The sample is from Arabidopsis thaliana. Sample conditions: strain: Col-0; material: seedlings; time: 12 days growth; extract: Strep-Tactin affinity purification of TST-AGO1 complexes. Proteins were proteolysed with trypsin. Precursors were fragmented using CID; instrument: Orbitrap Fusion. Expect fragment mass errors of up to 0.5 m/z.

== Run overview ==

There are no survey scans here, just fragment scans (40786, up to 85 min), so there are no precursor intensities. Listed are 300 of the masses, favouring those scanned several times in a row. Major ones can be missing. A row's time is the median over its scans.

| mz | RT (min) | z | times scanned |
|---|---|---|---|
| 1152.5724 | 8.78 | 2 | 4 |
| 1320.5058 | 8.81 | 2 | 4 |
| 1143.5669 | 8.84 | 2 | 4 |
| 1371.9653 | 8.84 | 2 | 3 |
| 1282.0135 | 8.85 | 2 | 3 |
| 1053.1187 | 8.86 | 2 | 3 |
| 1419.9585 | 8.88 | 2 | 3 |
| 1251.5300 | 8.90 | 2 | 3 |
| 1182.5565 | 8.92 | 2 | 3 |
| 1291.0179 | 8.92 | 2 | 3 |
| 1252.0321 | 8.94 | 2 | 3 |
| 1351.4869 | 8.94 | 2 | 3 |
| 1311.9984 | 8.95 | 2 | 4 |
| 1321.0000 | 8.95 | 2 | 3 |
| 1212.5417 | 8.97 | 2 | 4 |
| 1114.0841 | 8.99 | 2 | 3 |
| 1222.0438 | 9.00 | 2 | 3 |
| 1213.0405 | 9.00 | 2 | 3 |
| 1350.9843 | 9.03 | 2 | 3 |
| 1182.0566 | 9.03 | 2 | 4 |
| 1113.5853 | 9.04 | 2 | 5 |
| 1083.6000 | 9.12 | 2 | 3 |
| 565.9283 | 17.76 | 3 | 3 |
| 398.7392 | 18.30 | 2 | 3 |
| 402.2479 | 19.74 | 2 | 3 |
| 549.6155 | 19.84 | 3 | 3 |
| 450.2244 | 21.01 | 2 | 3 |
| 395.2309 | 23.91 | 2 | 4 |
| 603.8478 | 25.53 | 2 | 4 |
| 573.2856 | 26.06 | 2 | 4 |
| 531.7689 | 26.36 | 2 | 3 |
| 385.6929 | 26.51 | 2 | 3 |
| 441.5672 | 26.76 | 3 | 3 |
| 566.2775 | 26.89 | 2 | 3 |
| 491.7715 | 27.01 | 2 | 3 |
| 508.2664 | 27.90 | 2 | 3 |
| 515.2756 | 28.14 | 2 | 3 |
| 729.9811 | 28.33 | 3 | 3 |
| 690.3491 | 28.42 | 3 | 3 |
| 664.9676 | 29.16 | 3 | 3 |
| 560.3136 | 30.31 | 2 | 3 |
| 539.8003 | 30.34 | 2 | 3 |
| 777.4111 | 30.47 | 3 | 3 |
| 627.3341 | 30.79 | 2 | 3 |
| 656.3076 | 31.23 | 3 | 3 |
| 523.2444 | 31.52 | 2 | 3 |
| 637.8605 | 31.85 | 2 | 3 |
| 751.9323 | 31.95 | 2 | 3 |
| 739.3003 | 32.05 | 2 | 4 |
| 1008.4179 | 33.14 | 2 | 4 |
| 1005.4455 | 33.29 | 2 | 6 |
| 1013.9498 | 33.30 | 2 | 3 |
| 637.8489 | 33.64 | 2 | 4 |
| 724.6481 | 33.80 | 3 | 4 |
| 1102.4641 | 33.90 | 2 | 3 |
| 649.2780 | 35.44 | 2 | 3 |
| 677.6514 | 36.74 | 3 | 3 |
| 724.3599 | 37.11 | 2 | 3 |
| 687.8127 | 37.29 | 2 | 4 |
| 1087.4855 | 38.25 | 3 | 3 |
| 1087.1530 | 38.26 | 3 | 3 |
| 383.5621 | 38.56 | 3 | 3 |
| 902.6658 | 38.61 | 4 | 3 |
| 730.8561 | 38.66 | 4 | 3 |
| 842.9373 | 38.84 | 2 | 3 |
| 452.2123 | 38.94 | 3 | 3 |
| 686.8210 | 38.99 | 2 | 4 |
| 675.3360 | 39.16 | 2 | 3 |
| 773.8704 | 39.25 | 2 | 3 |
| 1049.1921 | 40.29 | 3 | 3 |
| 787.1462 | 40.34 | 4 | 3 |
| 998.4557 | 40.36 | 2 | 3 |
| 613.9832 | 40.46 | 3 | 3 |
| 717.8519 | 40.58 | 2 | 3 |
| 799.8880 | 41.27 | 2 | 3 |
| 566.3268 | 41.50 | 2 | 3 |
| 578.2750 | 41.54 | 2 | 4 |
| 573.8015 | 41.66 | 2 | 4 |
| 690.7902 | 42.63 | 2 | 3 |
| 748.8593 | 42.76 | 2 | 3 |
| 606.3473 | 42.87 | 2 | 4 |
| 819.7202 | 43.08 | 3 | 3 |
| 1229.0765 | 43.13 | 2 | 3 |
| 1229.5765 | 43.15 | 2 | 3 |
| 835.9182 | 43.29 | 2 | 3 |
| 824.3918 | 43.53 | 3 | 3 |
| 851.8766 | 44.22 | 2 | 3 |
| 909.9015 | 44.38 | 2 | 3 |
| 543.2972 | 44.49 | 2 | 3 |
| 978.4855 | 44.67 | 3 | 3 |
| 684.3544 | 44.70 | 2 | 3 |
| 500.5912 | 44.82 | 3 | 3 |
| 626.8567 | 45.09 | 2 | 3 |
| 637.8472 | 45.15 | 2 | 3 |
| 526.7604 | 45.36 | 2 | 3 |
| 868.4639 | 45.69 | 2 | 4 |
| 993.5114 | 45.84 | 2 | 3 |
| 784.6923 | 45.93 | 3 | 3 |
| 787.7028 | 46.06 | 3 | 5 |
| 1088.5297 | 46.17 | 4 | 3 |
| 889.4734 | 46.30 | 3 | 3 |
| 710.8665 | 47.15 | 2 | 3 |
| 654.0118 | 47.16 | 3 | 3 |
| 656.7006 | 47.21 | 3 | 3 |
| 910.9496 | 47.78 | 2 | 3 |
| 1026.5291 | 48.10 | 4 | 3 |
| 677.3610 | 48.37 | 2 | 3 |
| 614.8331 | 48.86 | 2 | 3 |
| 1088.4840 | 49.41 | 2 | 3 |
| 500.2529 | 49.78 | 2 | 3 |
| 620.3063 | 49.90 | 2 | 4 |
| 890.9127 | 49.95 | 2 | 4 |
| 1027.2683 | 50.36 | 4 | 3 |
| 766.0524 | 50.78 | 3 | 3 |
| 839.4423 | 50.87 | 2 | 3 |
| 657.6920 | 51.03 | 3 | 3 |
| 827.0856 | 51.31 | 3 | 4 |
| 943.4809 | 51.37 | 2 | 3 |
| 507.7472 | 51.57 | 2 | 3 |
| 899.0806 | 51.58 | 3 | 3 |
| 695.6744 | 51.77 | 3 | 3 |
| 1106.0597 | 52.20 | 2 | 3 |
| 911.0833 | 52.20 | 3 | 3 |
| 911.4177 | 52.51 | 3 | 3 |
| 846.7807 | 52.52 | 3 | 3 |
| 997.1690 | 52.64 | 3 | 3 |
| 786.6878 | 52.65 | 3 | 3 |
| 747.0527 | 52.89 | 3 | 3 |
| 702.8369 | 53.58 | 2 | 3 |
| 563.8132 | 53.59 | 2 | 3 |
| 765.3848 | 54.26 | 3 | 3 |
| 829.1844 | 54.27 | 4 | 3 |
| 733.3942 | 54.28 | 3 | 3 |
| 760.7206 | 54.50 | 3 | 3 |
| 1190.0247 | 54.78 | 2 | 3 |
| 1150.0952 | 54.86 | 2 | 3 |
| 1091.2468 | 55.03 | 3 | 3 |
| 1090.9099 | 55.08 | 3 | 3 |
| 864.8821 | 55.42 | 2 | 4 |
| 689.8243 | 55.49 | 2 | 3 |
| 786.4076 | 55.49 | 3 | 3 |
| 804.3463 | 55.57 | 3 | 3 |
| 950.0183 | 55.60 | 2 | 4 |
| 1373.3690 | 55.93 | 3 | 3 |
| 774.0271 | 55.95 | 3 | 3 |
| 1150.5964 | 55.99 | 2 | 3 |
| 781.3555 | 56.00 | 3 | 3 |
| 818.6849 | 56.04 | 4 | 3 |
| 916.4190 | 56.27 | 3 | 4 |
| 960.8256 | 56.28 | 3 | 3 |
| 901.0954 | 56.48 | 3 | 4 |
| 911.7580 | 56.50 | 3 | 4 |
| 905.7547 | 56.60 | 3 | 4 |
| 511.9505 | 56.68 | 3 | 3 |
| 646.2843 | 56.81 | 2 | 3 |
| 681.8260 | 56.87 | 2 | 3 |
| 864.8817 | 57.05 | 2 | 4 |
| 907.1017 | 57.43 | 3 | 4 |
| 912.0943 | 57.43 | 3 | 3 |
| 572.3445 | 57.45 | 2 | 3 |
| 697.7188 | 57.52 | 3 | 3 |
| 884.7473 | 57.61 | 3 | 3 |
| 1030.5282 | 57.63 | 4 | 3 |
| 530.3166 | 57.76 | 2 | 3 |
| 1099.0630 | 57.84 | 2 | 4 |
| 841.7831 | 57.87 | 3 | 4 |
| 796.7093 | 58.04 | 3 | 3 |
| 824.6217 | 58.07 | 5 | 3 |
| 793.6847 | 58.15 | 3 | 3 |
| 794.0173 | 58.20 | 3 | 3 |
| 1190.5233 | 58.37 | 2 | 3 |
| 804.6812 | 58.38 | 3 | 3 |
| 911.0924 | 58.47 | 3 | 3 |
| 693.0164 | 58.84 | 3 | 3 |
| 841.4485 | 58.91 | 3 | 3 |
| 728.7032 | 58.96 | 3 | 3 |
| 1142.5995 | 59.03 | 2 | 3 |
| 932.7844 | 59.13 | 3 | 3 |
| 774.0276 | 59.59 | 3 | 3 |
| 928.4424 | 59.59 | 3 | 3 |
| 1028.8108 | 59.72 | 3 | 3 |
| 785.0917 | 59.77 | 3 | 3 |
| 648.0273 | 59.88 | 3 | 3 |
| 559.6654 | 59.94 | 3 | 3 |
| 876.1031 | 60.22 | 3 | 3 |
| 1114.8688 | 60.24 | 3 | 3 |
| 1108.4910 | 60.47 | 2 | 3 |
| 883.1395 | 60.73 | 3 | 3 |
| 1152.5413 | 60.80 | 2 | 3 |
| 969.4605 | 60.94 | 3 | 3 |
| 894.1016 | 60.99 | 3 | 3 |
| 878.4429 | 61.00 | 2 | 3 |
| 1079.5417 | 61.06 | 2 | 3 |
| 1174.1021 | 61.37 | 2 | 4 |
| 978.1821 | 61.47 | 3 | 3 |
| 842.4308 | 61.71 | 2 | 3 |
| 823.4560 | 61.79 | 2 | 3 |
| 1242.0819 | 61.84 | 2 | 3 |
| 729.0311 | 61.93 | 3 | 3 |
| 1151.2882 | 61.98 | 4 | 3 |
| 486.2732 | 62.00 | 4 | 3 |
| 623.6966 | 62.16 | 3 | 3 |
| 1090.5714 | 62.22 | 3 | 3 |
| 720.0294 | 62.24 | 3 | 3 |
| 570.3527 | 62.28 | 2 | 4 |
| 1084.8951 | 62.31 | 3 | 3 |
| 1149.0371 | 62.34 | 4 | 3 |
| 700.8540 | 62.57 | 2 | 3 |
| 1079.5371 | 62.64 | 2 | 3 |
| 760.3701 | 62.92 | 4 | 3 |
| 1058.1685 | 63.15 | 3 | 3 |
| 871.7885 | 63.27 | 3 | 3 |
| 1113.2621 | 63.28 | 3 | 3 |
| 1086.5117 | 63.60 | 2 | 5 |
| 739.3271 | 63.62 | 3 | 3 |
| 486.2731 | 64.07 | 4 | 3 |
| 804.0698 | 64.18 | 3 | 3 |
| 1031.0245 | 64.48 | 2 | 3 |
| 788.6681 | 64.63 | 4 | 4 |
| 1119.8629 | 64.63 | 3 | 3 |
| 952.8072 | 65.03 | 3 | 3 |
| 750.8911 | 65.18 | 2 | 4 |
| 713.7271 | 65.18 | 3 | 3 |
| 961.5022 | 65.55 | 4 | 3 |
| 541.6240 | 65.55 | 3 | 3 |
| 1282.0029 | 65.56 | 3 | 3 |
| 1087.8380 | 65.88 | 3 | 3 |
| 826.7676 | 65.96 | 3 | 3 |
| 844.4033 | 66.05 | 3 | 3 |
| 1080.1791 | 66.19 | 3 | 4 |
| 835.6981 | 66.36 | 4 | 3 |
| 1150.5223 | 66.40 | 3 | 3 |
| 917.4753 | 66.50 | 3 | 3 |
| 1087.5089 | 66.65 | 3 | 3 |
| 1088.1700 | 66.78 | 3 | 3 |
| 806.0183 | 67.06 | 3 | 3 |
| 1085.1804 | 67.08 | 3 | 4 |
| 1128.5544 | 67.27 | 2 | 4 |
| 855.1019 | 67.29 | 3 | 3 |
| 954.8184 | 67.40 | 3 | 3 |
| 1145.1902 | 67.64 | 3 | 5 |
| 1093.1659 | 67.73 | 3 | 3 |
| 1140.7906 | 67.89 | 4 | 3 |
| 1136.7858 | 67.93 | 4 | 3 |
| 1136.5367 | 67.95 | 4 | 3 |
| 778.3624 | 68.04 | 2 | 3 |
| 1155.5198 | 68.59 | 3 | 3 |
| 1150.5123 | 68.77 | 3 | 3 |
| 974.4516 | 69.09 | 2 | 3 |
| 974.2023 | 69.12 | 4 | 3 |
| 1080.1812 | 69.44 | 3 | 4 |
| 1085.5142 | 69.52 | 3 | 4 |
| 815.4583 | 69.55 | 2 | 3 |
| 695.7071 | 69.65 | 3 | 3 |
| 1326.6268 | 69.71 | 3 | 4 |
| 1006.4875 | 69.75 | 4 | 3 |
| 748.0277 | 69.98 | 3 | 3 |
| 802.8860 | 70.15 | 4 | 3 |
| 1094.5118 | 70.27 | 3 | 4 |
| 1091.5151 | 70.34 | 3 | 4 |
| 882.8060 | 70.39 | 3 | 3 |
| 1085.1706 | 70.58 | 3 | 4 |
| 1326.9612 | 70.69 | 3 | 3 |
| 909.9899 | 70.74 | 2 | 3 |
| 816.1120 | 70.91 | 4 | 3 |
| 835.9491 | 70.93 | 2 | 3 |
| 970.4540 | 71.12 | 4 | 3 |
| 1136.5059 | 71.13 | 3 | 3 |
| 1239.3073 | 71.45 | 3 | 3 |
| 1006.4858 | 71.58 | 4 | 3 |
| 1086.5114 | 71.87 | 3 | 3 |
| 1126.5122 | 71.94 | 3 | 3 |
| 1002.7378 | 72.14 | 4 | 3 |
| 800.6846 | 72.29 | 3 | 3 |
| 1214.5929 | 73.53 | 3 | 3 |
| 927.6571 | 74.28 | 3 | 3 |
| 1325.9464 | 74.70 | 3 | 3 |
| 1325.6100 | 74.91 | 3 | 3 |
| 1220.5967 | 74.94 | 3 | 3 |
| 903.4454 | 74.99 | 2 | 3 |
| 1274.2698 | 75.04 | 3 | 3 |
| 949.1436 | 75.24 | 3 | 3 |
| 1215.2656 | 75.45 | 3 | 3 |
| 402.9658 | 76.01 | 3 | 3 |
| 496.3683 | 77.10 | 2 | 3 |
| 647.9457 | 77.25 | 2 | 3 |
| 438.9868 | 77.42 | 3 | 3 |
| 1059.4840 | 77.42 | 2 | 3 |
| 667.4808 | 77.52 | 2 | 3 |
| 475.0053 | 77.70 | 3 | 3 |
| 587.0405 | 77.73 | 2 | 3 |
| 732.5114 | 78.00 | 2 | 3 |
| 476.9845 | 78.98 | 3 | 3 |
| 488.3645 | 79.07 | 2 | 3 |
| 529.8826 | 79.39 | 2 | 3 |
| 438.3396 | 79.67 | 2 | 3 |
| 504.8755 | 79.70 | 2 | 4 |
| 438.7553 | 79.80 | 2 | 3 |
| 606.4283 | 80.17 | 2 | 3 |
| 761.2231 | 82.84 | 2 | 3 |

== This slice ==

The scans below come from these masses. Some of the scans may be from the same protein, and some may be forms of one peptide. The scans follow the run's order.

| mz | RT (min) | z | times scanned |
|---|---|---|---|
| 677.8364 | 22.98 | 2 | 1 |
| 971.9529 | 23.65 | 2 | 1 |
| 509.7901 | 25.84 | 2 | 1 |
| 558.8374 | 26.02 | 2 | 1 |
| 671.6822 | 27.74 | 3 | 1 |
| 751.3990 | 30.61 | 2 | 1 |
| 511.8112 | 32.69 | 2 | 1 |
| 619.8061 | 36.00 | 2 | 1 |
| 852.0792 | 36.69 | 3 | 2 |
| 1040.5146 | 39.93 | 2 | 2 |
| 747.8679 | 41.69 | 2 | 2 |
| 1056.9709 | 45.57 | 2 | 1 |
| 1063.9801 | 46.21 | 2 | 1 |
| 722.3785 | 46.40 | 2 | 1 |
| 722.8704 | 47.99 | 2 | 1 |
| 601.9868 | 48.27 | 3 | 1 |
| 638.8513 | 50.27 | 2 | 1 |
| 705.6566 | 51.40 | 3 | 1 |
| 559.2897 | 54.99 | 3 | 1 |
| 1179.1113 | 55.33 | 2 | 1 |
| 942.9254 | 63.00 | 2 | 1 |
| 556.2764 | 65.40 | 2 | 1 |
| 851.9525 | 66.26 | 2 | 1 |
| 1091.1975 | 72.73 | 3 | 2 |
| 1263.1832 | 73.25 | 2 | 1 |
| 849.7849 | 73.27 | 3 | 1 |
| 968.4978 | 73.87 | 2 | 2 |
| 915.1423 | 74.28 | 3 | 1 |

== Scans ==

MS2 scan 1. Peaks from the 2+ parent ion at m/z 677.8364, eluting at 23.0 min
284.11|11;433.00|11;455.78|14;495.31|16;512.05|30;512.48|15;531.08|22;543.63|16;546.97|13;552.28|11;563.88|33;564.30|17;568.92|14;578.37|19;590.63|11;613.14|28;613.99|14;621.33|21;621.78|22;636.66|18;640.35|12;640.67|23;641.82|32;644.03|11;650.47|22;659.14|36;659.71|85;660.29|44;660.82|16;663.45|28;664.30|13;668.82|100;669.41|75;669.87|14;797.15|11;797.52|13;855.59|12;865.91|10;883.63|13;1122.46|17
Call: EAEDLERPNGPK
Confidence: fairly confident, 90%
Alternatives: none found
What each peak is:
284.11|11 "none";433.00|11 "none";455.78|14 "none";495.31|16 "y5-NH3";512.05|30 "none";512.48|15 "y5";531.08|22 "none";543.63|16 "none";546.97|13 "none";552.28|11 "none";563.88|33 "none";564.30|17 "none";568.92|14 "none";578.37|19 "none";590.63|11 "none";613.14|28 "none";613.99|14 "none";621.33|21 "none";621.78|22 "none";636.66|18 "none";640.35|12 "none";640.67|23 "none";641.82|32 "none";644.03|11 "none";650.47|22 "none";659.14|36 "none";659.71|85 "none";660.29|44 "none";660.82|16 "none";663.45|28 "none";664.30|13 "none";668.82|100 "none";669.41|75 "none";669.87|14 "none";797.15|11 "none";797.52|13 "y7";855.59|12 "none";865.91|10 "none";883.63|13 "none";1122.46|17 "none"

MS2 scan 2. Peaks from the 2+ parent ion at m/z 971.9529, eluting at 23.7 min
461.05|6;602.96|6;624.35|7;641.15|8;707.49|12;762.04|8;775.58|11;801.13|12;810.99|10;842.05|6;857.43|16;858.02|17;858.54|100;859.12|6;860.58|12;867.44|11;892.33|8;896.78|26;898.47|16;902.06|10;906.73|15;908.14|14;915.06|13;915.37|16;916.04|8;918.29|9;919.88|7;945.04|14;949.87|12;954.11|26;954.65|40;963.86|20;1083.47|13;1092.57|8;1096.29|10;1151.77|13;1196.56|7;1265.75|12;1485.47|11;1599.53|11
Call: EKSDAFNSDTTEEDKVK
Confidence: fairly confident, 90%
Alternatives: none found
What each peak is:
461.05|6 "none";602.96|6 "none";624.35|7 "y11-H2O^2";641.15|8 "none";707.49|12 "none";762.04|8 "none";775.58|11 "b7-NH3";801.13|12 "none";810.99|10 "none";842.05|6 "none";857.43|16 "none";858.02|17 "none";858.54|100 "none";859.12|6 "none";860.58|12 "none";867.44|11 "none";892.33|8 "none";896.78|26 "none";898.47|16 "none";902.06|10 "none";906.73|15 "none";908.14|14 "none";915.06|13 "none";915.37|16 "none";916.04|8 "none";918.29|9 "none";919.88|7 "none";945.04|14 "none";949.87|12 "y8";954.11|26 "none";954.65|40 "none";963.86|20 "none";1083.47|13 "none";1092.57|8 "none";1096.29|10 "none";1151.77|13 "y10";1196.56|7 "b11";1265.75|12 "y11";1485.47|11 "none";1599.53|11 "none"

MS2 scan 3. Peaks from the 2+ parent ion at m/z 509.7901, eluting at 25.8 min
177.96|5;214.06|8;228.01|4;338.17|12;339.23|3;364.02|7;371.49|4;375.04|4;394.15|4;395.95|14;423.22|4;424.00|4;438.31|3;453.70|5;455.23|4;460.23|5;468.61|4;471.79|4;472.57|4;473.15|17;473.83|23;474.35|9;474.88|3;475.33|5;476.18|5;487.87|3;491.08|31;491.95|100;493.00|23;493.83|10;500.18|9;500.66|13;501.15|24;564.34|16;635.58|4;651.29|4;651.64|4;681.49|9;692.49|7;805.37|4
Call: VNLKPEYR
Confidence: fairly confident, 95%
Alternatives: none found
What each peak is:
177.96|5 "none";214.06|8 "b2";228.01|4 "none";338.17|12 "y2";339.23|3 "none";364.02|7 "none";371.49|4 "none";375.04|4 "none";394.15|4 "none";395.95|14 "none";423.22|4 "none";424.00|4 "none";438.31|3 "b4-NH3";453.70|5 "none";455.23|4 "b4";460.23|5 "none";468.61|4 "none";471.79|4 "none";472.57|4 "none";473.15|17 "none";473.83|23 "none";474.35|9 "none";474.88|3 "none";475.33|5 "none";476.18|5 "none";487.87|3 "none";491.08|31 "none";491.95|100 "none";493.00|23 "none";493.83|10 "none";500.18|9 "none";500.66|13 "none";501.15|24 "precursor-H2O^2";564.34|16 "y4";635.58|4 "none";651.29|4 "none";651.64|4 "none";681.49|9 "b6";692.49|7 "y5";805.37|4 "y6"

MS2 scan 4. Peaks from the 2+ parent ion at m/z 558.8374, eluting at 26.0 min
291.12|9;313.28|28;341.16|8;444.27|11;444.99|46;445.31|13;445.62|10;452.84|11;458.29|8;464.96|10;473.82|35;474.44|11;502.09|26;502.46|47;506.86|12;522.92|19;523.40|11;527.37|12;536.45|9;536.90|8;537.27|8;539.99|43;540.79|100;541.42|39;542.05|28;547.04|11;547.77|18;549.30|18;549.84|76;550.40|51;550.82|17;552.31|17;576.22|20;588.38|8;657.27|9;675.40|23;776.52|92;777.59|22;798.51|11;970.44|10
Call: LGGITVKETAK
Confidence: confident, 99%
Alternatives: none found
What each peak is:
291.12|9 "none";313.28|28 "a4";341.16|8 "b4";444.27|11 "none";444.99|46 "none";445.31|13 "y8^2";445.62|10 "none";452.84|11 "none";458.29|8 "none";464.96|10 "none";473.82|35 "y9^2";474.44|11 "none";502.09|26 "none";502.46|47 "y10^2";506.86|12 "none";522.92|19 "none";523.40|11 "b6-H2O";527.37|12 "none";536.45|9 "none";536.90|8 "none";537.27|8 "none";539.99|43 "none";540.79|100 "none";541.42|39 "b6";542.05|28 "none";547.04|11 "none";547.77|18 "none";549.30|18 "none";549.84|76 "precursor-H2O^2";550.40|51 "none";550.82|17 "none";552.31|17 "none";576.22|20 "y5";588.38|8 "none";657.27|9 "none";675.40|23 "y6";776.52|92 "y7";777.59|22 "y7 13C";798.51|11 "b8";970.44|10 "b10"

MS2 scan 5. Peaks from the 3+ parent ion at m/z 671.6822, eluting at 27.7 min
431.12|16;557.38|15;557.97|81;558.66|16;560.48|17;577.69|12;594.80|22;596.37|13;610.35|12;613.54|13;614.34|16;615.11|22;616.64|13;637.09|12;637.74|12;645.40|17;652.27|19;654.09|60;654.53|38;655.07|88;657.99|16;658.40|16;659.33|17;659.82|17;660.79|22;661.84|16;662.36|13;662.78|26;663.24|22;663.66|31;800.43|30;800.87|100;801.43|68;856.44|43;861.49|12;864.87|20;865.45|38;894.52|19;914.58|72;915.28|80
Call: GKVEPVEGNLENSEVKER
Confidence: fairly confident, 90%
Alternatives: none found
What each peak is:
431.12|16 "none";557.38|15 "none";557.97|81 "none";558.66|16 "none";560.48|17 "none";577.69|12 "none";594.80|22 "none";596.37|13 "none";610.35|12 "b6";613.54|13 "none";614.34|16 "none";615.11|22 "none";616.64|13 "none";637.09|12 "none";637.74|12 "y11^2";645.40|17 "none";652.27|19 "none";654.09|60 "none";654.53|38 "none";655.07|88 "none";657.99|16 "none";658.40|16 "none";659.33|17 "none";659.82|17 "none";660.79|22 "none";661.84|16 "none";662.36|13 "none";662.78|26 "none";663.24|22 "none";663.66|31 "none";800.43|30 "none";800.87|100 "y14^2";801.43|68 "none";856.44|43 "none";861.49|12 "y7";864.87|20 "y15^2";865.45|38 "none";894.52|19 "none";914.58|72 "y16^2";915.28|80 "none"

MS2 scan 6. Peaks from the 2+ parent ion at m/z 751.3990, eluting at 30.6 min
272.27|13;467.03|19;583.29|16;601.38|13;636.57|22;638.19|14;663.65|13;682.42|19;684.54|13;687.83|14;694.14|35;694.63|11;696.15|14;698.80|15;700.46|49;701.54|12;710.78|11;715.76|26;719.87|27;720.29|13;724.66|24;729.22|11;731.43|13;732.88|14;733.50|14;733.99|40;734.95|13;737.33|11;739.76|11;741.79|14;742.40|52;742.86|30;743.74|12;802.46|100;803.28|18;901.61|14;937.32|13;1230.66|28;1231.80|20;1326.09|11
Call: KVEEDVPVSSGISR
Confidence: fairly confident, 90%
Alternatives: none found
What each peak is:
272.27|13 "none";467.03|19 "none";583.29|16 "b5-H2O";601.38|13 "b5";636.57|22 "none";638.19|14 "y12^2";663.65|13 "none";682.42|19 "b6-H2O";684.54|13 "none";687.83|14 "none";694.14|35 "none";694.63|11 "none";696.15|14 "none";698.80|15 "none";700.46|49 "b6";701.54|12 "b6 13C";710.78|11 "none";715.76|26 "none";719.87|27 "none";720.29|13 "none";724.66|24 "none";729.22|11 "none";731.43|13 "none";732.88|14 "none";733.50|14 "none";733.99|40 "none";734.95|13 "none";737.33|11 "none";739.76|11 "none";741.79|14 "none";742.40|52 "precursor-H2O^2";742.86|30 "none";743.74|12 "none";802.46|100 "y8";803.28|18 "y8 13C";901.61|14 "y9";937.32|13 "none";1230.66|28 "none";1231.80|20 "none";1326.09|11 "none"

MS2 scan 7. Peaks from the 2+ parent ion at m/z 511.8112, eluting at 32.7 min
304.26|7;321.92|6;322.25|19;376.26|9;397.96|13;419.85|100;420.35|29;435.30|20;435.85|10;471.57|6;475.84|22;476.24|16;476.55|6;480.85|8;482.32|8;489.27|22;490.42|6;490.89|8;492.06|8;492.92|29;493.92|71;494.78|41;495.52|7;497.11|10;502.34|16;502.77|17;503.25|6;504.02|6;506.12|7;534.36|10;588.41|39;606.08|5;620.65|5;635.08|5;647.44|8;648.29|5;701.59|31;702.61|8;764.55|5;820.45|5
Call: ALHIVLNSR
Confidence: confident, 99%
Alternatives: none found
What each peak is:
304.26|7 "b3-H2O";321.92|6 "none";322.25|19 "b3";376.26|9 "y3";397.96|13 "none";419.85|100 "y7^2";420.35|29 "none";435.30|20 "b4";435.85|10 "none";471.57|6 "none";475.84|22 "none";476.24|16 "y8^2";476.55|6 "none";480.85|8 "none";482.32|8 "none";489.27|22 "y4";490.42|6 "y4 13C";490.89|8 "none";492.06|8 "none";492.92|29 "none";493.92|71 "none";494.78|41 "none";495.52|7 "none";497.11|10 "none";502.34|16 "none";502.77|17 "precursor-H2O^2";503.25|6 "none";504.02|6 "none";506.12|7 "none";534.36|10 "b5";588.41|39 "y5";606.08|5 "none";620.65|5 "none";635.08|5 "none";647.44|8 "b6";648.29|5 "none";701.59|31 "y6";702.61|8 "y6 13C";764.55|5 "none";820.45|5 "none"

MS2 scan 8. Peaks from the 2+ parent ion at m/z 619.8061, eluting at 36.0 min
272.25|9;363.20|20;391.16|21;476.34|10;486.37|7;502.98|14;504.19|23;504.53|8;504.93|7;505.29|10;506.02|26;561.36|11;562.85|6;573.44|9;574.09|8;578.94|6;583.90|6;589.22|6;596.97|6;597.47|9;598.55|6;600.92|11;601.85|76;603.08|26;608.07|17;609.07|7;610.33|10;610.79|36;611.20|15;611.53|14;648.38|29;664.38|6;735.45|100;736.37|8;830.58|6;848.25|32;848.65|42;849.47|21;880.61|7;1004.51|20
Call: FSGVLSSSDSPR
Confidence: confident, 99%
Alternatives: none found
What each peak is:
272.25|9 "y2";363.20|20 "a4";391.16|21 "b4";476.34|10 "a5";486.37|7 "b5-H2O";502.98|14 "y10^2";504.19|23 "b5";504.53|8 "none";504.93|7 "none";505.29|10 "none";506.02|26 "none";561.36|11 "y5";562.85|6 "none";573.44|9 "b6-H2O";574.09|8 "none";578.94|6 "none";583.90|6 "none";589.22|6 "none";596.97|6 "none";597.47|9 "none";598.55|6 "none";600.92|11 "none";601.85|76 "none";603.08|26 "none";608.07|17 "none";609.07|7 "none";610.33|10 "none";610.79|36 "precursor-H2O^2";611.20|15 "none";611.53|14 "none";648.38|29 "y6";664.38|6 "none";735.45|100 "y7";736.37|8 "y7 13C";830.58|6 "y8-H2O";848.25|32 "none";848.65|42 "y8";849.47|21 "y8 13C";880.61|7 "b9";1004.51|20 "y10"

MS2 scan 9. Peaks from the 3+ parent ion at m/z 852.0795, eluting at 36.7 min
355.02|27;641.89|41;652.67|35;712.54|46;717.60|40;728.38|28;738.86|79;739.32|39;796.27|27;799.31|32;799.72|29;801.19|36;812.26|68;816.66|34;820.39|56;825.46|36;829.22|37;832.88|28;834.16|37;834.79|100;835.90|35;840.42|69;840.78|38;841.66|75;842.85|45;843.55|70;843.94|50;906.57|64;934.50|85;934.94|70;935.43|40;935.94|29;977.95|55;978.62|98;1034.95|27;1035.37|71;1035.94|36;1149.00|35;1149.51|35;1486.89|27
Call: SGLDLNSGPGGHETEGRDESTLVAR
Confidence: fairly confident, 90%
Alternatives: none found
What each peak is:
355.02|27 "b4-H2O";641.89|41 "none";652.67|35 "y19^3 or b14-H2O^2";712.54|46 "none";717.60|40 "none";728.38|28 "y21^3";738.86|79 "none";739.32|39 "none";796.27|27 "none";799.31|32 "none";799.72|29 "none";801.19|36 "none";812.26|68 "none";816.66|34 "none";820.39|56 "none";825.46|36 "none";829.22|37 "y15^2";832.88|28 "b17^2";834.16|37 "none";834.79|100 "none";835.90|35 "none";840.42|69 "none";840.78|38 "none";841.66|75 "none";842.85|45 "none";843.55|70 "none";843.94|50 "none";906.57|64 "none";934.50|85 "y18^2";934.94|70 "none";935.43|40 "none";935.94|29 "none";977.95|55 "y19^2";978.62|98 "none";1034.95|27 "none";1035.37|71 "y20^2";1035.94|36 "none";1149.00|35 "y22^2";1149.51|35 "none";1486.89|27 "none"

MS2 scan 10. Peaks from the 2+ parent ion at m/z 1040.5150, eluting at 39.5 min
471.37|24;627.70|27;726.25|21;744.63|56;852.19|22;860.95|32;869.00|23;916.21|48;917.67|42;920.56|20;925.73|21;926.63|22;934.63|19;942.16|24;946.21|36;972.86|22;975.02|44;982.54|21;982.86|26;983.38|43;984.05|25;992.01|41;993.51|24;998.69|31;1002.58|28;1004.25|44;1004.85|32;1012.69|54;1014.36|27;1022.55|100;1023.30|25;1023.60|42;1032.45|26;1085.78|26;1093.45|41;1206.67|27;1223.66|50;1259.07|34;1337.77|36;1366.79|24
Call: NNDSGLLGSHNGGLGAASSVPR
Confidence: fairly confident, 90%
Alternatives: none found
What each peak is:
471.37|24 "b5-NH3";627.70|27 "none";726.25|21 "none";744.63|56 "y8";852.19|22 "none";860.95|32 "none";869.00|23 "y19^2";916.21|48 "none";917.67|42 "none";920.56|20 "none";925.73|21 "none";926.63|22 "y20^2";934.63|19 "none";942.16|24 "none";946.21|36 "none";972.86|22 "none";975.02|44 "none";982.54|21 "none";982.86|26 "none";983.38|43 "none";984.05|25 "none";992.01|41 "none";993.51|24 "none";998.69|31 "none";1002.58|28 "none";1004.25|44 "none";1004.85|32 "none";1012.69|54 "none";1014.36|27 "none";1022.55|100 "none";1023.30|25 "none";1023.60|42 "none";1032.45|26 "none";1085.78|26 "y12";1093.45|41 "none";1206.67|27 "b13-NH3";1223.66|50 "b13";1259.07|34 "none";1337.77|36 "none";1366.79|24 "y15"

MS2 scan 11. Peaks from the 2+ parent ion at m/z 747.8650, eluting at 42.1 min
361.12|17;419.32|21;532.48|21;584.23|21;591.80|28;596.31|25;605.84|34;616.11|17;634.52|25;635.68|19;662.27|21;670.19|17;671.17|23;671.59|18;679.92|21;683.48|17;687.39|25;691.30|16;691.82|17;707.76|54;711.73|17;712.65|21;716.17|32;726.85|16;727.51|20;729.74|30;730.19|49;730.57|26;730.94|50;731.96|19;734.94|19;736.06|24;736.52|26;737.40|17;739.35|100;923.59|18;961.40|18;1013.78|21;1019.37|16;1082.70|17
Call: DGIQNSNSFLSQGK
Confidence: fairly confident, 90%
Alternatives: none found
What each peak is:
361.12|17 "none";419.32|21 "y4";532.48|21 "y5";584.23|21 "none";591.80|28 "none";596.31|25 "none";605.84|34 "none";616.11|17 "none";634.52|25 "none";635.68|19 "none";662.27|21 "none";670.19|17 "none";671.17|23 "none";671.59|18 "none";679.92|21 "none";683.48|17 "none";687.39|25 "none";691.30|16 "none";691.82|17 "none";707.76|54 "none";711.73|17 "none";712.65|21 "none";716.17|32 "none";726.85|16 "none";727.51|20 "none";729.74|30 "none";730.19|49 "none";730.57|26 "none";730.94|50 "none";731.96|19 "none";734.94|19 "none";736.06|24 "none";736.52|26 "none";737.40|17 "none";739.35|100 "precursor-H2O^2";923.59|18 "none";961.40|18 "none";1013.78|21 "none";1019.37|16 "none";1082.70|17 "none"

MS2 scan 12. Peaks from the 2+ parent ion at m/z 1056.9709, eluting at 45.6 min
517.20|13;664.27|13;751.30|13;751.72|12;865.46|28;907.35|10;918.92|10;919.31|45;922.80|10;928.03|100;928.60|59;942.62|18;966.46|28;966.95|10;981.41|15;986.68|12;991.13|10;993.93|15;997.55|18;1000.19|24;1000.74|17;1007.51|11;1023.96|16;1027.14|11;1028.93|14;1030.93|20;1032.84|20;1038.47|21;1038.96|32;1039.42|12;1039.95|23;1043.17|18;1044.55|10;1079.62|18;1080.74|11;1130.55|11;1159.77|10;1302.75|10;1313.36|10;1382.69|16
Call: SGNPTNC[Carbamidomethyl]TSDITNSFDQVR
Confidence: confident, 99%
Alternatives: none found
What each peak is:
517.20|13 "y4";664.27|13 "y5";751.30|13 "y6";751.72|12 "none";865.46|28 "y7";907.35|10 "none";918.92|10 "none";919.31|45 "b9";922.80|10 "none";928.03|100 "y16^2";928.60|59 "none";942.62|18 "none";966.46|28 "y8";966.95|10 "none";981.41|15 "none";986.68|12 "none";991.13|10 "none";993.93|15 "none";997.55|18 "none";1000.19|24 "none";1000.74|17 "none";1007.51|11 "none";1023.96|16 "none";1027.14|11 "none";1028.93|14 "none";1030.93|20 "none";1032.84|20 "none";1038.47|21 "none";1038.96|32 "none";1039.42|12 "none";1039.95|23 "none";1043.17|18 "none";1044.55|10 "none";1079.62|18 "y9";1080.74|11 "y9 13C";1130.55|11 "b11-NH3";1159.77|10 "none";1302.75|10 "none";1313.36|10 "none";1382.69|16 "y12"

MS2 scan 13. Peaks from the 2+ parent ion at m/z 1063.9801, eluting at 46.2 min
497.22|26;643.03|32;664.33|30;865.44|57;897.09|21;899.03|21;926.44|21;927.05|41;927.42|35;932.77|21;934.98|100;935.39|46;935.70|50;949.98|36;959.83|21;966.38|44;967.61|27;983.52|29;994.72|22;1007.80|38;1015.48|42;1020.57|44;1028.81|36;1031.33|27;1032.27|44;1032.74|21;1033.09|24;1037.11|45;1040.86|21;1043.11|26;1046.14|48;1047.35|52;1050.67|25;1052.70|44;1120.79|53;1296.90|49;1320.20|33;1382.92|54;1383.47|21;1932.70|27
Call: SGNPTNC[Propionamide]TSDITNSFDQVR
Confidence: doubtful, 35%
Alternatives: none found
What each peak is:
497.22|26 "none";643.03|32 "none";664.33|30 "y5";865.44|57 "y7";897.09|21 "none";899.03|21 "none";926.44|21 "none";927.05|41 "none";927.42|35 "none";932.77|21 "none";934.98|100 "y16^2";935.39|46 "none";935.70|50 "none";949.98|36 "none";959.83|21 "none";966.38|44 "y8";967.61|27 "none";983.52|29 "none";994.72|22 "none";1007.80|38 "none";1015.48|42 "none";1020.57|44 "y18^2";1028.81|36 "none";1031.33|27 "b10-NH3";1032.27|44 "none";1032.74|21 "none";1033.09|24 "none";1037.11|45 "none";1040.86|21 "none";1043.11|26 "none";1046.14|48 "none";1047.35|52 "none";1050.67|25 "none";1052.70|44 "none";1120.79|53 "none";1296.90|49 "none";1320.20|33 "none";1382.92|54 "y12";1383.47|21 "none";1932.70|27 "none"

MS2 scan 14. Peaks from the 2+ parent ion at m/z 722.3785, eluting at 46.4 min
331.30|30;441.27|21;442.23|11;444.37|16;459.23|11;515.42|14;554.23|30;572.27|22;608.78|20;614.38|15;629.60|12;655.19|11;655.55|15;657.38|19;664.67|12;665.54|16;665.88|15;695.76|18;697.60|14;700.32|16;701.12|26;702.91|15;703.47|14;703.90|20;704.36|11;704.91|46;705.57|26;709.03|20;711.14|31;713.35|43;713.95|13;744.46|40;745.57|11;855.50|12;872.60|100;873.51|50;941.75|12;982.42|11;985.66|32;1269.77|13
Call: ESELIQDNALGVR
Confidence: confident, 99%
Alternatives: none found
What each peak is:
331.30|30 "y3";441.27|21 "b4-H2O";442.23|11 "none";444.37|16 "y4";459.23|11 "b4";515.42|14 "y5";554.23|30 "b5-H2O";572.27|22 "b5";608.78|20 "none";614.38|15 "y11^2";629.60|12 "y6";655.19|11 "none";655.55|15 "none";657.38|19 "none";664.67|12 "none";665.54|16 "none";665.88|15 "none";695.76|18 "none";697.60|14 "none";700.32|16 "b6";701.12|26 "none";702.91|15 "none";703.47|14 "none";703.90|20 "none";704.36|11 "none";704.91|46 "none";705.57|26 "none";709.03|20 "none";711.14|31 "none";713.35|43 "precursor-H2O^2";713.95|13 "none";744.46|40 "y7";745.57|11 "y7 13C";855.50|12 "y8-NH3";872.60|100 "y8";873.51|50 "y8 13C";941.75|12 "none";982.42|11 "b9-H2O";985.66|32 "y9";1269.77|13 "b12"

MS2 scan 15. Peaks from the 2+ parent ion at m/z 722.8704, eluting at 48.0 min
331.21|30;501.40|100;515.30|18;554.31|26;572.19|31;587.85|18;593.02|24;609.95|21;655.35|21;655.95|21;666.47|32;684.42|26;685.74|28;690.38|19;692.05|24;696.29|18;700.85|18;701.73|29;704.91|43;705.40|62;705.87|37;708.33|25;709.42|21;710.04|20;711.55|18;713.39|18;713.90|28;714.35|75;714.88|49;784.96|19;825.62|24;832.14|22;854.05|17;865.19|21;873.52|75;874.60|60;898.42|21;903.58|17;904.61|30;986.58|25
Call: ESELIQ[Deamidated]DNALGVR
Confidence: doubtful, 30%
Alternatives: ESELIQDN[Deamidated]ALGVR (doubtful, 20%)
What each peak is (best match):
331.21|30 "y3";501.40|100 "none";515.30|18 "y5";554.31|26 "b5-H2O";572.19|31 "none";587.85|18 "none";593.02|24 "none";609.95|21 "none";655.35|21 "none";655.95|21 "none";666.47|32 "none";684.42|26 "b6-NH3";685.74|28 "none";690.38|19 "none";692.05|24 "none";696.29|18 "none";700.85|18 "none";701.73|29 "none";704.91|43 "none";705.40|62 "none";705.87|37 "none";708.33|25 "none";709.42|21 "none";710.04|20 "none";711.55|18 "none";713.39|18 "none";713.90|28 "precursor-H2O^2";714.35|75 "none";714.88|49 "none";784.96|19 "none";825.62|24 "none";832.14|22 "none";854.05|17 "none";865.19|21 "none";873.52|75 "y8";874.60|60 "none";898.42|21 "none";903.58|17 "none";904.61|30 "none";986.58|25 "y9"

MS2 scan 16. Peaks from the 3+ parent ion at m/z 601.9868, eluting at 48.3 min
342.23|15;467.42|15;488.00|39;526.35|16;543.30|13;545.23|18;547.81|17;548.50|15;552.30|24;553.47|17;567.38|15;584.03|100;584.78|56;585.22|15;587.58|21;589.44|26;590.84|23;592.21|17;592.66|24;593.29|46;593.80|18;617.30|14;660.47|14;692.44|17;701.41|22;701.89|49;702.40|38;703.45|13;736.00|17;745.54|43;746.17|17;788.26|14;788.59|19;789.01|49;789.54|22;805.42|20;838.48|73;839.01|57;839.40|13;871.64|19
Call: KADAGEEGLKLSPWFR
Confidence: fairly confident, 90%
Alternatives: none found
What each peak is:
342.23|15 "none";467.42|15 "y7^2";488.00|39 "none";526.35|16 "none";543.30|13 "none";545.23|18 "none";547.81|17 "none";548.50|15 "none";552.30|24 "y9^2";553.47|17 "none";567.38|15 "none";584.03|100 "none";584.78|56 "none";585.22|15 "none";587.58|21 "none";589.44|26 "none";590.84|23 "none";592.21|17 "none";592.66|24 "none";593.29|46 "none";593.80|18 "none";617.30|14 "y10^2";660.47|14 "none";692.44|17 "y5";701.41|22 "b7";701.89|49 "none";702.40|38 "none";703.45|13 "none";736.00|17 "none";745.54|43 "y13^2";746.17|17 "none";788.26|14 "none";788.59|19 "none";789.01|49 "none";789.54|22 "none";805.42|20 "y6";838.48|73 "y15^2";839.01|57 "none";839.40|13 "none";871.64|19 "b9"

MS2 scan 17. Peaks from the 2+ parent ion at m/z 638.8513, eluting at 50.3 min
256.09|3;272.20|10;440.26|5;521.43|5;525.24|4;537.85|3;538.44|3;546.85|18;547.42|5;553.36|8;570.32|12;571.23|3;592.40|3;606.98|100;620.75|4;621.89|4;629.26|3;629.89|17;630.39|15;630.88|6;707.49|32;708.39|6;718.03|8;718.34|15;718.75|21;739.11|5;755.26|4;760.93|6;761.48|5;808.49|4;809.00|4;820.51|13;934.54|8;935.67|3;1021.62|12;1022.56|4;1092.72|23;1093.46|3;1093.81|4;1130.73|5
Call: AIASNIDANFLK
Confidence: confident, 99%
Alternatives: none found
What each peak is:
256.09|3 "none";272.20|10 "none";440.26|5 "b5-NH3";521.43|5 "y4";525.24|4 "none";537.85|3 "y10-H2O^2";538.44|3 "none";546.85|18 "y10^2";547.42|5 "none";553.36|8 "b6-NH3";570.32|12 "b6";571.23|3 "b6 13C";592.40|3 "y5";606.98|100 "none";620.75|4 "none";621.89|4 "none";629.26|3 "none";629.89|17 "precursor-H2O^2";630.39|15 "none";630.88|6 "none";707.49|32 "y6";708.39|6 "y6 13C";718.03|8 "none";718.34|15 "none";718.75|21 "none";739.11|5 "none";755.26|4 "none";760.93|6 "none";761.48|5 "none";808.49|4 "none";809.00|4 "none";820.51|13 "y7";934.54|8 "y8";935.67|3 "y8 13C";1021.62|12 "y9";1022.56|4 "y9 13C";1092.72|23 "y10";1093.46|3 "none";1093.81|4 "none";1130.73|5 "b11"

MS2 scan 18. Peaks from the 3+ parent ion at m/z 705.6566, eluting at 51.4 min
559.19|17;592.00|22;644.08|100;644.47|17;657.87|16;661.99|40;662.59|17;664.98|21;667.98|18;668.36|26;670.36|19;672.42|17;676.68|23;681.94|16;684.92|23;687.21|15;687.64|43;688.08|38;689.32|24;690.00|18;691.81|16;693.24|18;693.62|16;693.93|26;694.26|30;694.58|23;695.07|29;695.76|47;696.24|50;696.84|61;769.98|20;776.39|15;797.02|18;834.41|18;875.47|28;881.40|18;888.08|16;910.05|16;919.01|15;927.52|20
Call: not identified

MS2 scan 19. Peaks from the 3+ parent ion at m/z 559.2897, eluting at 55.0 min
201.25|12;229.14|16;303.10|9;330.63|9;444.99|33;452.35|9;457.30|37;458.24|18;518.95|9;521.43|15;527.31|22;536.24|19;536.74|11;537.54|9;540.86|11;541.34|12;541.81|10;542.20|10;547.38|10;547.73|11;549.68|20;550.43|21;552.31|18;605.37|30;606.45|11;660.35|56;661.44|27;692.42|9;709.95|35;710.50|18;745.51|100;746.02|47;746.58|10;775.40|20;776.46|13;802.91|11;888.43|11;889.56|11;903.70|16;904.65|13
Against scan 16, the neutral mass is about 128.09 Da lighter. Shared peaks include that scan's y5, y9^2 and y13^2.
Call: ADAGEEGLKLSPWFR
Confidence: fairly confident, 90%
Alternatives: none found
What each peak is:
201.25|12 "none";229.14|16 "none";303.10|9 "none";330.63|9 "none";444.99|33 "none";452.35|9 "none";457.30|37 "none";458.24|18 "none";518.95|9 "none";521.43|15 "none";527.31|22 "b11-H2O^2";536.24|19 "b11^2";536.74|11 "none";537.54|9 "none";540.86|11 "none";541.34|12 "none";541.81|10 "none";542.20|10 "none";547.38|10 "none";547.73|11 "none";549.68|20 "none";550.43|21 "none";552.31|18 "y9^2";605.37|30 "y4";606.45|11 "y4 13C";660.35|56 "none";661.44|27 "none";692.42|9 "y5";709.95|35 "y12^2";710.50|18 "none";745.51|100 "y13^2";746.02|47 "none";746.58|10 "none";775.40|20 "none";776.46|13 "none";802.91|11 "y14^2";888.43|11 "none";889.56|11 "none";903.70|16 "none";904.65|13 "none"

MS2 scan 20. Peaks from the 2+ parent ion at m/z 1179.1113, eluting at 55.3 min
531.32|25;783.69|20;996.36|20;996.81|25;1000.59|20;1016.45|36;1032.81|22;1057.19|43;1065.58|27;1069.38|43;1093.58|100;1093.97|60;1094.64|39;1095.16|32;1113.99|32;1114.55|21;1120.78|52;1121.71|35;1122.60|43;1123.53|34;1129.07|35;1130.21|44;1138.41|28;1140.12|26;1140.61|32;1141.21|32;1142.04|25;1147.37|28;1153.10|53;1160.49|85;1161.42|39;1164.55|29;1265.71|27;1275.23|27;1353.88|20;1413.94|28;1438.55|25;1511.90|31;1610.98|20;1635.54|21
Call: TSDDTGAVVVFTAPPGFKPPEPK
Confidence: fairly confident, 90%
Alternatives: none found
What each peak is:
531.32|25 "none";783.69|20 "none";996.36|20 "none";996.81|25 "y9";1000.59|20 "none";1016.45|36 "none";1032.81|22 "none";1057.19|43 "none";1065.58|27 "none";1069.38|43 "none";1093.58|100 "y10";1093.97|60 "none";1094.64|39 "none";1095.16|32 "none";1113.99|32 "none";1114.55|21 "none";1120.78|52 "none";1121.71|35 "none";1122.60|43 "none";1123.53|34 "none";1129.07|35 "y22^2";1130.21|44 "none";1138.41|28 "none";1140.12|26 "none";1140.61|32 "none";1141.21|32 "none";1142.04|25 "none";1147.37|28 "none";1153.10|53 "none";1160.49|85 "none";1161.42|39 "none";1164.55|29 "y11";1265.71|27 "y12";1275.23|27 "none";1353.88|20 "none";1413.94|28 "none";1438.55|25 "none";1511.90|31 "y14";1610.98|20 "y15";1635.54|21 "none"

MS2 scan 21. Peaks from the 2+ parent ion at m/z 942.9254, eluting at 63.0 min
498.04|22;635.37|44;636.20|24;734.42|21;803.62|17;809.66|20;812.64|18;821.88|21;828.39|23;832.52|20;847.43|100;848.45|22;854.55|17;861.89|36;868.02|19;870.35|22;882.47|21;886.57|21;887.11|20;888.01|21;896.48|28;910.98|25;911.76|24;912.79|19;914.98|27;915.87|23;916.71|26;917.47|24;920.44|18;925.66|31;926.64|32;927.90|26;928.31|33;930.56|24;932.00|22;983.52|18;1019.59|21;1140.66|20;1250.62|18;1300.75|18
Call: LMFEDEC[Carbamidomethyl]ILVDETDR
Confidence: fairly confident, 90%
Alternatives: none found
What each peak is:
498.04|22 "none";635.37|44 "y5";636.20|24 "none";734.42|21 "y6";803.62|17 "none";809.66|20 "none";812.64|18 "none";821.88|21 "none";828.39|23 "none";832.52|20 "none";847.43|100 "y7";848.45|22 "y7 13C";854.55|17 "none";861.89|36 "none";868.02|19 "none";870.35|22 "none";882.47|21 "none";886.57|21 "y14^2";887.11|20 "none";888.01|21 "none";896.48|28 "none";910.98|25 "none";911.76|24 "none";912.79|19 "none";914.98|27 "none";915.87|23 "none";916.71|26 "none";917.47|24 "none";920.44|18 "none";925.66|31 "b7";926.64|32 "none";927.90|26 "none";928.31|33 "none";930.56|24 "none";932.00|22 "none";983.52|18 "none";1019.59|21 "none";1140.66|20 "none";1250.62|18 "b10";1300.75|18 "none"

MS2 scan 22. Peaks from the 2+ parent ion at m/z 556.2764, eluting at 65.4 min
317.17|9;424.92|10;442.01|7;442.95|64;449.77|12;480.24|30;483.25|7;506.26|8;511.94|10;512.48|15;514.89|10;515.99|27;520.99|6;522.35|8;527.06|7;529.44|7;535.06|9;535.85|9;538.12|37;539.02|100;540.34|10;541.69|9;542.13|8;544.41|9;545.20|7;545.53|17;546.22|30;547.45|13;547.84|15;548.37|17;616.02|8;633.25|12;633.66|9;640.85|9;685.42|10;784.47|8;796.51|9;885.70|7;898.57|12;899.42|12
Call: none found

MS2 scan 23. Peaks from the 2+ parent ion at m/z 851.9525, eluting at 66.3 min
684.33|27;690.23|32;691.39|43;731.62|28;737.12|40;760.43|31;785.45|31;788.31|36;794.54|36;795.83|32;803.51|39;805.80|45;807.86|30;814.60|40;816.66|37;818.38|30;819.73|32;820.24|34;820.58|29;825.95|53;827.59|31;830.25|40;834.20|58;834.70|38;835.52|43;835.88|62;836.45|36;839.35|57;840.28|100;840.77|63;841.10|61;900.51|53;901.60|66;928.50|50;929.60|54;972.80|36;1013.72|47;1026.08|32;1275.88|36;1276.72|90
Call: [Acetyl]-AEGKFDLPDDLILSK
Confidence: fairly confident, 90%
Alternatives: none found
What each peak is:
684.33|27 "none";690.23|32 "none";691.39|43 "none";731.62|28 "none";737.12|40 "none";760.43|31 "none";785.45|31 "none";788.31|36 "none";794.54|36 "none";795.83|32 "none";803.51|39 "y7 or b7";805.80|45 "none";807.86|30 "none";814.60|40 "none";816.66|37 "none";818.38|30 "none";819.73|32 "none";820.24|34 "none";820.58|29 "none";825.95|53 "none";827.59|31 "none";830.25|40 "none";834.20|58 "none";834.70|38 "none";835.52|43 "none";835.88|62 "none";836.45|36 "none";839.35|57 "none";840.28|100 "none";840.77|63 "none";841.10|61 "none";900.51|53 "y8 or b8";901.60|66 "none";928.50|50 "none";929.60|54 "none";972.80|36 "none";1013.72|47 "y9";1026.08|32 "none";1275.88|36 "y11";1276.72|90 "none"

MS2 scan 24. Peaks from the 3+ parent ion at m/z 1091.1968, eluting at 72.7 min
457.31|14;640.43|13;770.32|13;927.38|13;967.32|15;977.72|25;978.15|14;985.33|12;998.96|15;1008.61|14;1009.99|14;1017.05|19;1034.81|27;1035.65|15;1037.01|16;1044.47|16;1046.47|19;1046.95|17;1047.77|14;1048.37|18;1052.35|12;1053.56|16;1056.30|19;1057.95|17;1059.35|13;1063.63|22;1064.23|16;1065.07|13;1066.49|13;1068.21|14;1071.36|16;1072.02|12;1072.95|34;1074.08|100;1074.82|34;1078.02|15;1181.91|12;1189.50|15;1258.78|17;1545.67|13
Call: AGHFQVPYLEDPNTGVAM[Oxidation]FESAEIVEYLK as its M+1 isotope
Confidence: doubtful, 35%
Alternatives: none found
What each peak is:
457.31|14 "none";640.43|13 "b6";770.32|13 "none";927.38|13 "none";967.32|15 "none";977.72|25 "none";978.15|14 "none";985.33|12 "none";998.96|15 "none";1008.61|14 "none";1009.99|14 "none";1017.05|19 "none";1034.81|27 "none";1035.65|15 "none";1037.01|16 "b19-H2O^2";1044.47|16 "none";1046.47|19 "b19^2";1046.95|17 "none";1047.77|14 "none";1048.37|18 "y27^3";1052.35|12 "none";1053.56|16 "none";1056.30|19 "none";1057.95|17 "none";1059.35|13 "none";1063.63|22 "none";1064.23|16 "none";1065.07|13 "none";1066.49|13 "none";1068.21|14 "none";1071.36|16 "none";1072.02|12 "none";1072.95|34 "none";1074.08|100 "none";1074.82|34 "none";1078.02|15 "none";1181.91|12 "none";1189.50|15 "b22^2";1258.78|17 "y22-H2O^2";1545.67|13 "y13"

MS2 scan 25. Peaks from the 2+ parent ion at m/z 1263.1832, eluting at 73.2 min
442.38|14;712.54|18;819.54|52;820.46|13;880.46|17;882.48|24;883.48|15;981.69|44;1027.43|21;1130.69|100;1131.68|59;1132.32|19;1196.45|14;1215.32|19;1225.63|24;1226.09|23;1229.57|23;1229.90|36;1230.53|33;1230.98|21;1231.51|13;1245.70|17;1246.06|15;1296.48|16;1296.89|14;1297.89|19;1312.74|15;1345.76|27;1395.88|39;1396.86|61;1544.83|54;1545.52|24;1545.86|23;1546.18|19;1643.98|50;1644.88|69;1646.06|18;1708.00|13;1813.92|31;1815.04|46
Call: KLLDELGIVAEDVPVDEFTPLGR
Confidence: fairly confident, 90%
Alternatives: none found
What each peak is:
442.38|14 "y4";712.54|18 "b6";819.54|52 "y7";820.46|13 "y7 13C";880.46|17 "none";882.48|24 "b8";883.48|15 "b8 13C";981.69|44 "b9";1027.43|21 "none";1130.69|100 "y10";1131.68|59 "y10 13C";1132.32|19 "none";1196.45|14 "none";1215.32|19 "none";1225.63|24 "none";1226.09|23 "none";1229.57|23 "none";1229.90|36 "y11";1230.53|33 "none";1230.98|21 "none";1231.51|13 "none";1245.70|17 "none";1246.06|15 "none";1296.48|16 "none";1296.89|14 "b12";1297.89|19 "none";1312.74|15 "none";1345.76|27 "none";1395.88|39 "b13";1396.86|61 "none";1544.83|54 "y14";1545.52|24 "none";1545.86|23 "none";1546.18|19 "none";1643.98|50 "y15";1644.88|69 "none";1646.06|18 "none";1708.00|13 "none";1813.92|31 "y17";1815.04|46 "none"

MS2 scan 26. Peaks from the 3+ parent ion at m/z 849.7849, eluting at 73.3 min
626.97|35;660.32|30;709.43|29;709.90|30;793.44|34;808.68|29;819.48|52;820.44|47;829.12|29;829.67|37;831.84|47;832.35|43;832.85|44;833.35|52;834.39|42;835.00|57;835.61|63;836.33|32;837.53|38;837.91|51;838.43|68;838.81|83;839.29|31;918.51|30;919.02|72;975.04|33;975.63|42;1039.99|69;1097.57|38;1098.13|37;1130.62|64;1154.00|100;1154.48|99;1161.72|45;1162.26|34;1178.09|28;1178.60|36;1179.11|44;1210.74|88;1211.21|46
Call: KLLDELGIVAEDVPVDEFTPLGR plus a sodium ion in place of a proton (+21.982 Da), site not determined
Confidence: tentative, 40%
Alternatives: none found
What each peak is:
626.97|35 "none";660.32|30 "b12^2";709.43|29 "b13^2";709.90|30 "none";793.44|34 "none";808.68|29 "none";819.48|52 "y7";820.44|47 "none";829.12|29 "none";829.67|37 "none";831.84|47 "none";832.35|43 "none";832.85|44 "none";833.35|52 "y15^2";834.39|42 "none";835.00|57 "none";835.61|63 "none";836.33|32 "none";837.53|38 "none";837.91|51 "none";838.43|68 "none";838.81|83 "none";839.29|31 "none";918.51|30 "y17^2";919.02|72 "none";975.04|33 "y18^2";975.63|42 "none";1039.99|69 "y19^2";1097.57|38 "none";1098.13|37 "none";1130.62|64 "y10";1154.00|100 "y21^2";1154.48|99 "none";1161.72|45 "none";1162.26|34 "none";1178.09|28 "b22-H2O^2";1178.60|36 "none";1179.11|44 "none";1210.74|88 "none";1211.21|46 "none"

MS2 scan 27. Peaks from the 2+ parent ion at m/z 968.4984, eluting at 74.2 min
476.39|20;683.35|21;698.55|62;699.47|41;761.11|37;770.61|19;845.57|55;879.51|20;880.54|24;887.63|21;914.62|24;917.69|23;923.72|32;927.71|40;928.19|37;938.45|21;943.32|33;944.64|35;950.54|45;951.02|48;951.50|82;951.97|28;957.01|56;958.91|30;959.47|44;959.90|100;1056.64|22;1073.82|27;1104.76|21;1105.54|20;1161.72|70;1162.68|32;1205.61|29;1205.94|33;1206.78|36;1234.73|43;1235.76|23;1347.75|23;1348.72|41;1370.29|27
Call: TLMELLNQLDGFDQLGK as its M+1 isotope
Confidence: doubtful, 20%
Alternatives: TLMELLNQLDGFDQ[Deamidated]LGK (doubtful, 15%)
What each peak is (best match):
476.39|20 "none";683.35|21 "b6-H2O";698.55|62 "none";699.47|41 "none";761.11|37 "none";770.61|19 "none";845.57|55 "none";879.51|20 "y8";880.54|24 "none";887.63|21 "none";914.62|24 "none";917.69|23 "y16^2";923.72|32 "none";927.71|40 "none";928.19|37 "none";938.45|21 "none";943.32|33 "b8";944.64|35 "none";950.54|45 "none";951.02|48 "none";951.50|82 "none";951.97|28 "none";957.01|56 "none";958.91|30 "precursor-H2O^2";959.47|44 "none";959.90|100 "none";1056.64|22 "b9";1073.82|27 "none";1104.76|21 "none";1105.54|20 "none";1161.72|70 "none";1162.68|32 "none";1205.61|29 "none";1205.94|33 "none";1206.78|36 "none";1234.73|43 "y11";1235.76|23 "y11 13C";1347.75|23 "y12";1348.72|41 "none";1370.29|27 "none"

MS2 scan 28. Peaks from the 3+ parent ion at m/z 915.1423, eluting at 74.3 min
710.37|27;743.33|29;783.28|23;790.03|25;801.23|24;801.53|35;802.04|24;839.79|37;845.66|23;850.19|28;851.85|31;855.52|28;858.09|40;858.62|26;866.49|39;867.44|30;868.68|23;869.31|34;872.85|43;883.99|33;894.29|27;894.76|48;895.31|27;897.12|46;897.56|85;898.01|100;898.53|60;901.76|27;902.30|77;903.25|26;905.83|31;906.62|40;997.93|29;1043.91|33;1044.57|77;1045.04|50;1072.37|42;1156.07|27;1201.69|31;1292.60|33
Call: VRRLSPGSSVGAAIVDVENSLESDER as its M+1 isotope
Confidence: doubtful, 35%
Alternatives: none found
What each peak is:
710.37|27 "none";743.33|29 "none";783.28|23 "b16^2";790.03|25 "none";801.23|24 "none";801.53|35 "none";802.04|24 "none";839.79|37 "none";845.66|23 "none";850.19|28 "none";851.85|31 "none";855.52|28 "none";858.09|40 "none";858.62|26 "none";866.49|39 "none";867.44|30 "none";868.68|23 "none";869.31|34 "none";872.85|43 "none";883.99|33 "none";894.29|27 "none";894.76|48 "none";895.31|27 "none";897.12|46 "none";897.56|85 "b18^2";898.01|100 "none";898.53|60 "none";901.76|27 "none";902.30|77 "y17^2";903.25|26 "none";905.83|31 "none";906.62|40 "none";997.93|29 "b20^2";1043.91|33 "none";1044.57|77 "none";1045.04|50 "none";1072.37|42 "none";1156.07|27 "none";1201.69|31 "none";1292.60|33 "y11"

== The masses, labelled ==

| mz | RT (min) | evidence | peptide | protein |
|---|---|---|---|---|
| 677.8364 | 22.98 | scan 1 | EAEDLERPNGPK | T17F15.80 |
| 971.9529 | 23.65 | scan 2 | EKSDAFNSDTTEEDKVK | XRN3 |
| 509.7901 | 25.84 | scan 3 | VNLKPEYR | Proline-rich cell wall protein-like (Q8LG11) |
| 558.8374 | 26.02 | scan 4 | LGGITVKETAK | GST N-terminal domain-containing protein (Q8LAP7) |
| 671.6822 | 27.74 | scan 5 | GKVEPVEGNLENSEVKER | T17F15.80 |
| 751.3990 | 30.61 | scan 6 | KVEEDVPVSSGISR | T17F15.80 |
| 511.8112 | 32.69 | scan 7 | ALHIVLNSR | ATG13A |
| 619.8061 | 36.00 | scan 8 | FSGVLSSSDSPR | ATG13A |
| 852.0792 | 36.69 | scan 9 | SGLDLNSGPGGHETEGRDESTLVAR | T17F15.80 |
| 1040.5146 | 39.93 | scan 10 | NNDSGLLGSHNGGLGAASSVPR | GYF domain-containing protein (F4I983) |
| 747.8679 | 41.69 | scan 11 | DGIQNSNSFLSQGK | T17F15.80 |
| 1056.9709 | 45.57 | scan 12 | SGNPTNC[Carbamidomethyl]TSDITNSFDQVR | T17F15.80 |
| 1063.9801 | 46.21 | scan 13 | SGNPTNC[Propionamide]TSDITNSFDQVR (only a guess) | T17F15.80, if the peptide is right |
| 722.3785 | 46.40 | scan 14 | ESELIQDNALGVR | IPP2 |
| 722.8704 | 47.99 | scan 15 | ESELIQ[Deamidated]DNALGVR (only a guess) | IPP2, if the peptide is right |
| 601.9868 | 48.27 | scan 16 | KADAGEEGLKLSPWFR | IPP2 |
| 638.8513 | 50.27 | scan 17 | AIASNIDANFLK | RPT4B (or a close relative) |
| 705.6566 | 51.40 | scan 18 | unassigned | - |
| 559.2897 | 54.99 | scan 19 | ADAGEEGLKLSPWFR | IPP2 |
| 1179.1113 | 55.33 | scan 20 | TSDDTGAVVVFTAPPGFKPPEPK | GST N-terminal domain-containing protein (Q8LAP7) |
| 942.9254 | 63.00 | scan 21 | LMFEDEC[Carbamidomethyl]ILVDETDR | IPP2 |
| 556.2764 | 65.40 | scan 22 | unassigned | - |
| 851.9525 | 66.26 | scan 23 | [Acetyl]-AEGKFDLPDDLILSK | GYF domain-containing protein (F4I983) |
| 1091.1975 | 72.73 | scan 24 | AGHFQVPYLEDPNTGVAM[Oxidation]FESAEIVEYLK as its M+1 isotope (only a guess) | GST N-terminal domain-containing protein (Q8LAP7), if the peptide is right |
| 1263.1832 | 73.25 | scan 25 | KLLDELGIVAEDVPVDEFTPLGR | IPP2 |
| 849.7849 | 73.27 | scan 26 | KLLDELGIVAEDVPVDEFTPLGR + a sodium ion in place of a proton (+21.982 Da) (site open) (only a guess) | IPP2, if the peptide is right |
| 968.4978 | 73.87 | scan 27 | TLMELLNQLDGFDQLGK as its M+1 isotope (only a guess) | RPT4B, if the peptide is right |
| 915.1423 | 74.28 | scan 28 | VRRLSPGSSVGAAIVDVENSLESDER as its M+1 isotope (only a guess) | XRN3, if the peptide is right |

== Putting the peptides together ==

- Scans 1, 5, 6, 9, 11 and 12: 6 peptides of Uncharacterized protein T17F15.80 (T17F15.80, Q9SU68). These scans cover residues 211-224, 984-997, 1053-1070, 1084-1095, 1273-1291 and 1546-1570 of its 1613 residues. Scan 13 may belong here too.
- Scans 4 and 20: 2 peptides of GST N-terminal domain-containing protein (Q8LAP7). These scans cover residues 51-73 and 124-134 of its 339 residues. Scan 24 may belong here too.
- Scans 7 and 8: 2 peptides of Autophagy-related protein 13a (ATG13A, Q9SCK0). These scans cover residues 25-33 and 449-460 of its 603 residues.
- Scans 10 and 23: 2 peptides of GYF domain-containing protein (At1g24300, F4I983). These scans cover residues 2-16 and 383-404 of its 1495 residues.
- Scans 14, 16, 19, 21 and 25: 5 peptides of Isopentenyl-diphosphate Delta-isomerase II, chloroplastic (IPP2, Q42553). These scans cover residues 67-81, 146-158, 164-186 and 238-253 of its 284 residues. Scans 15 and 26 may belong here too.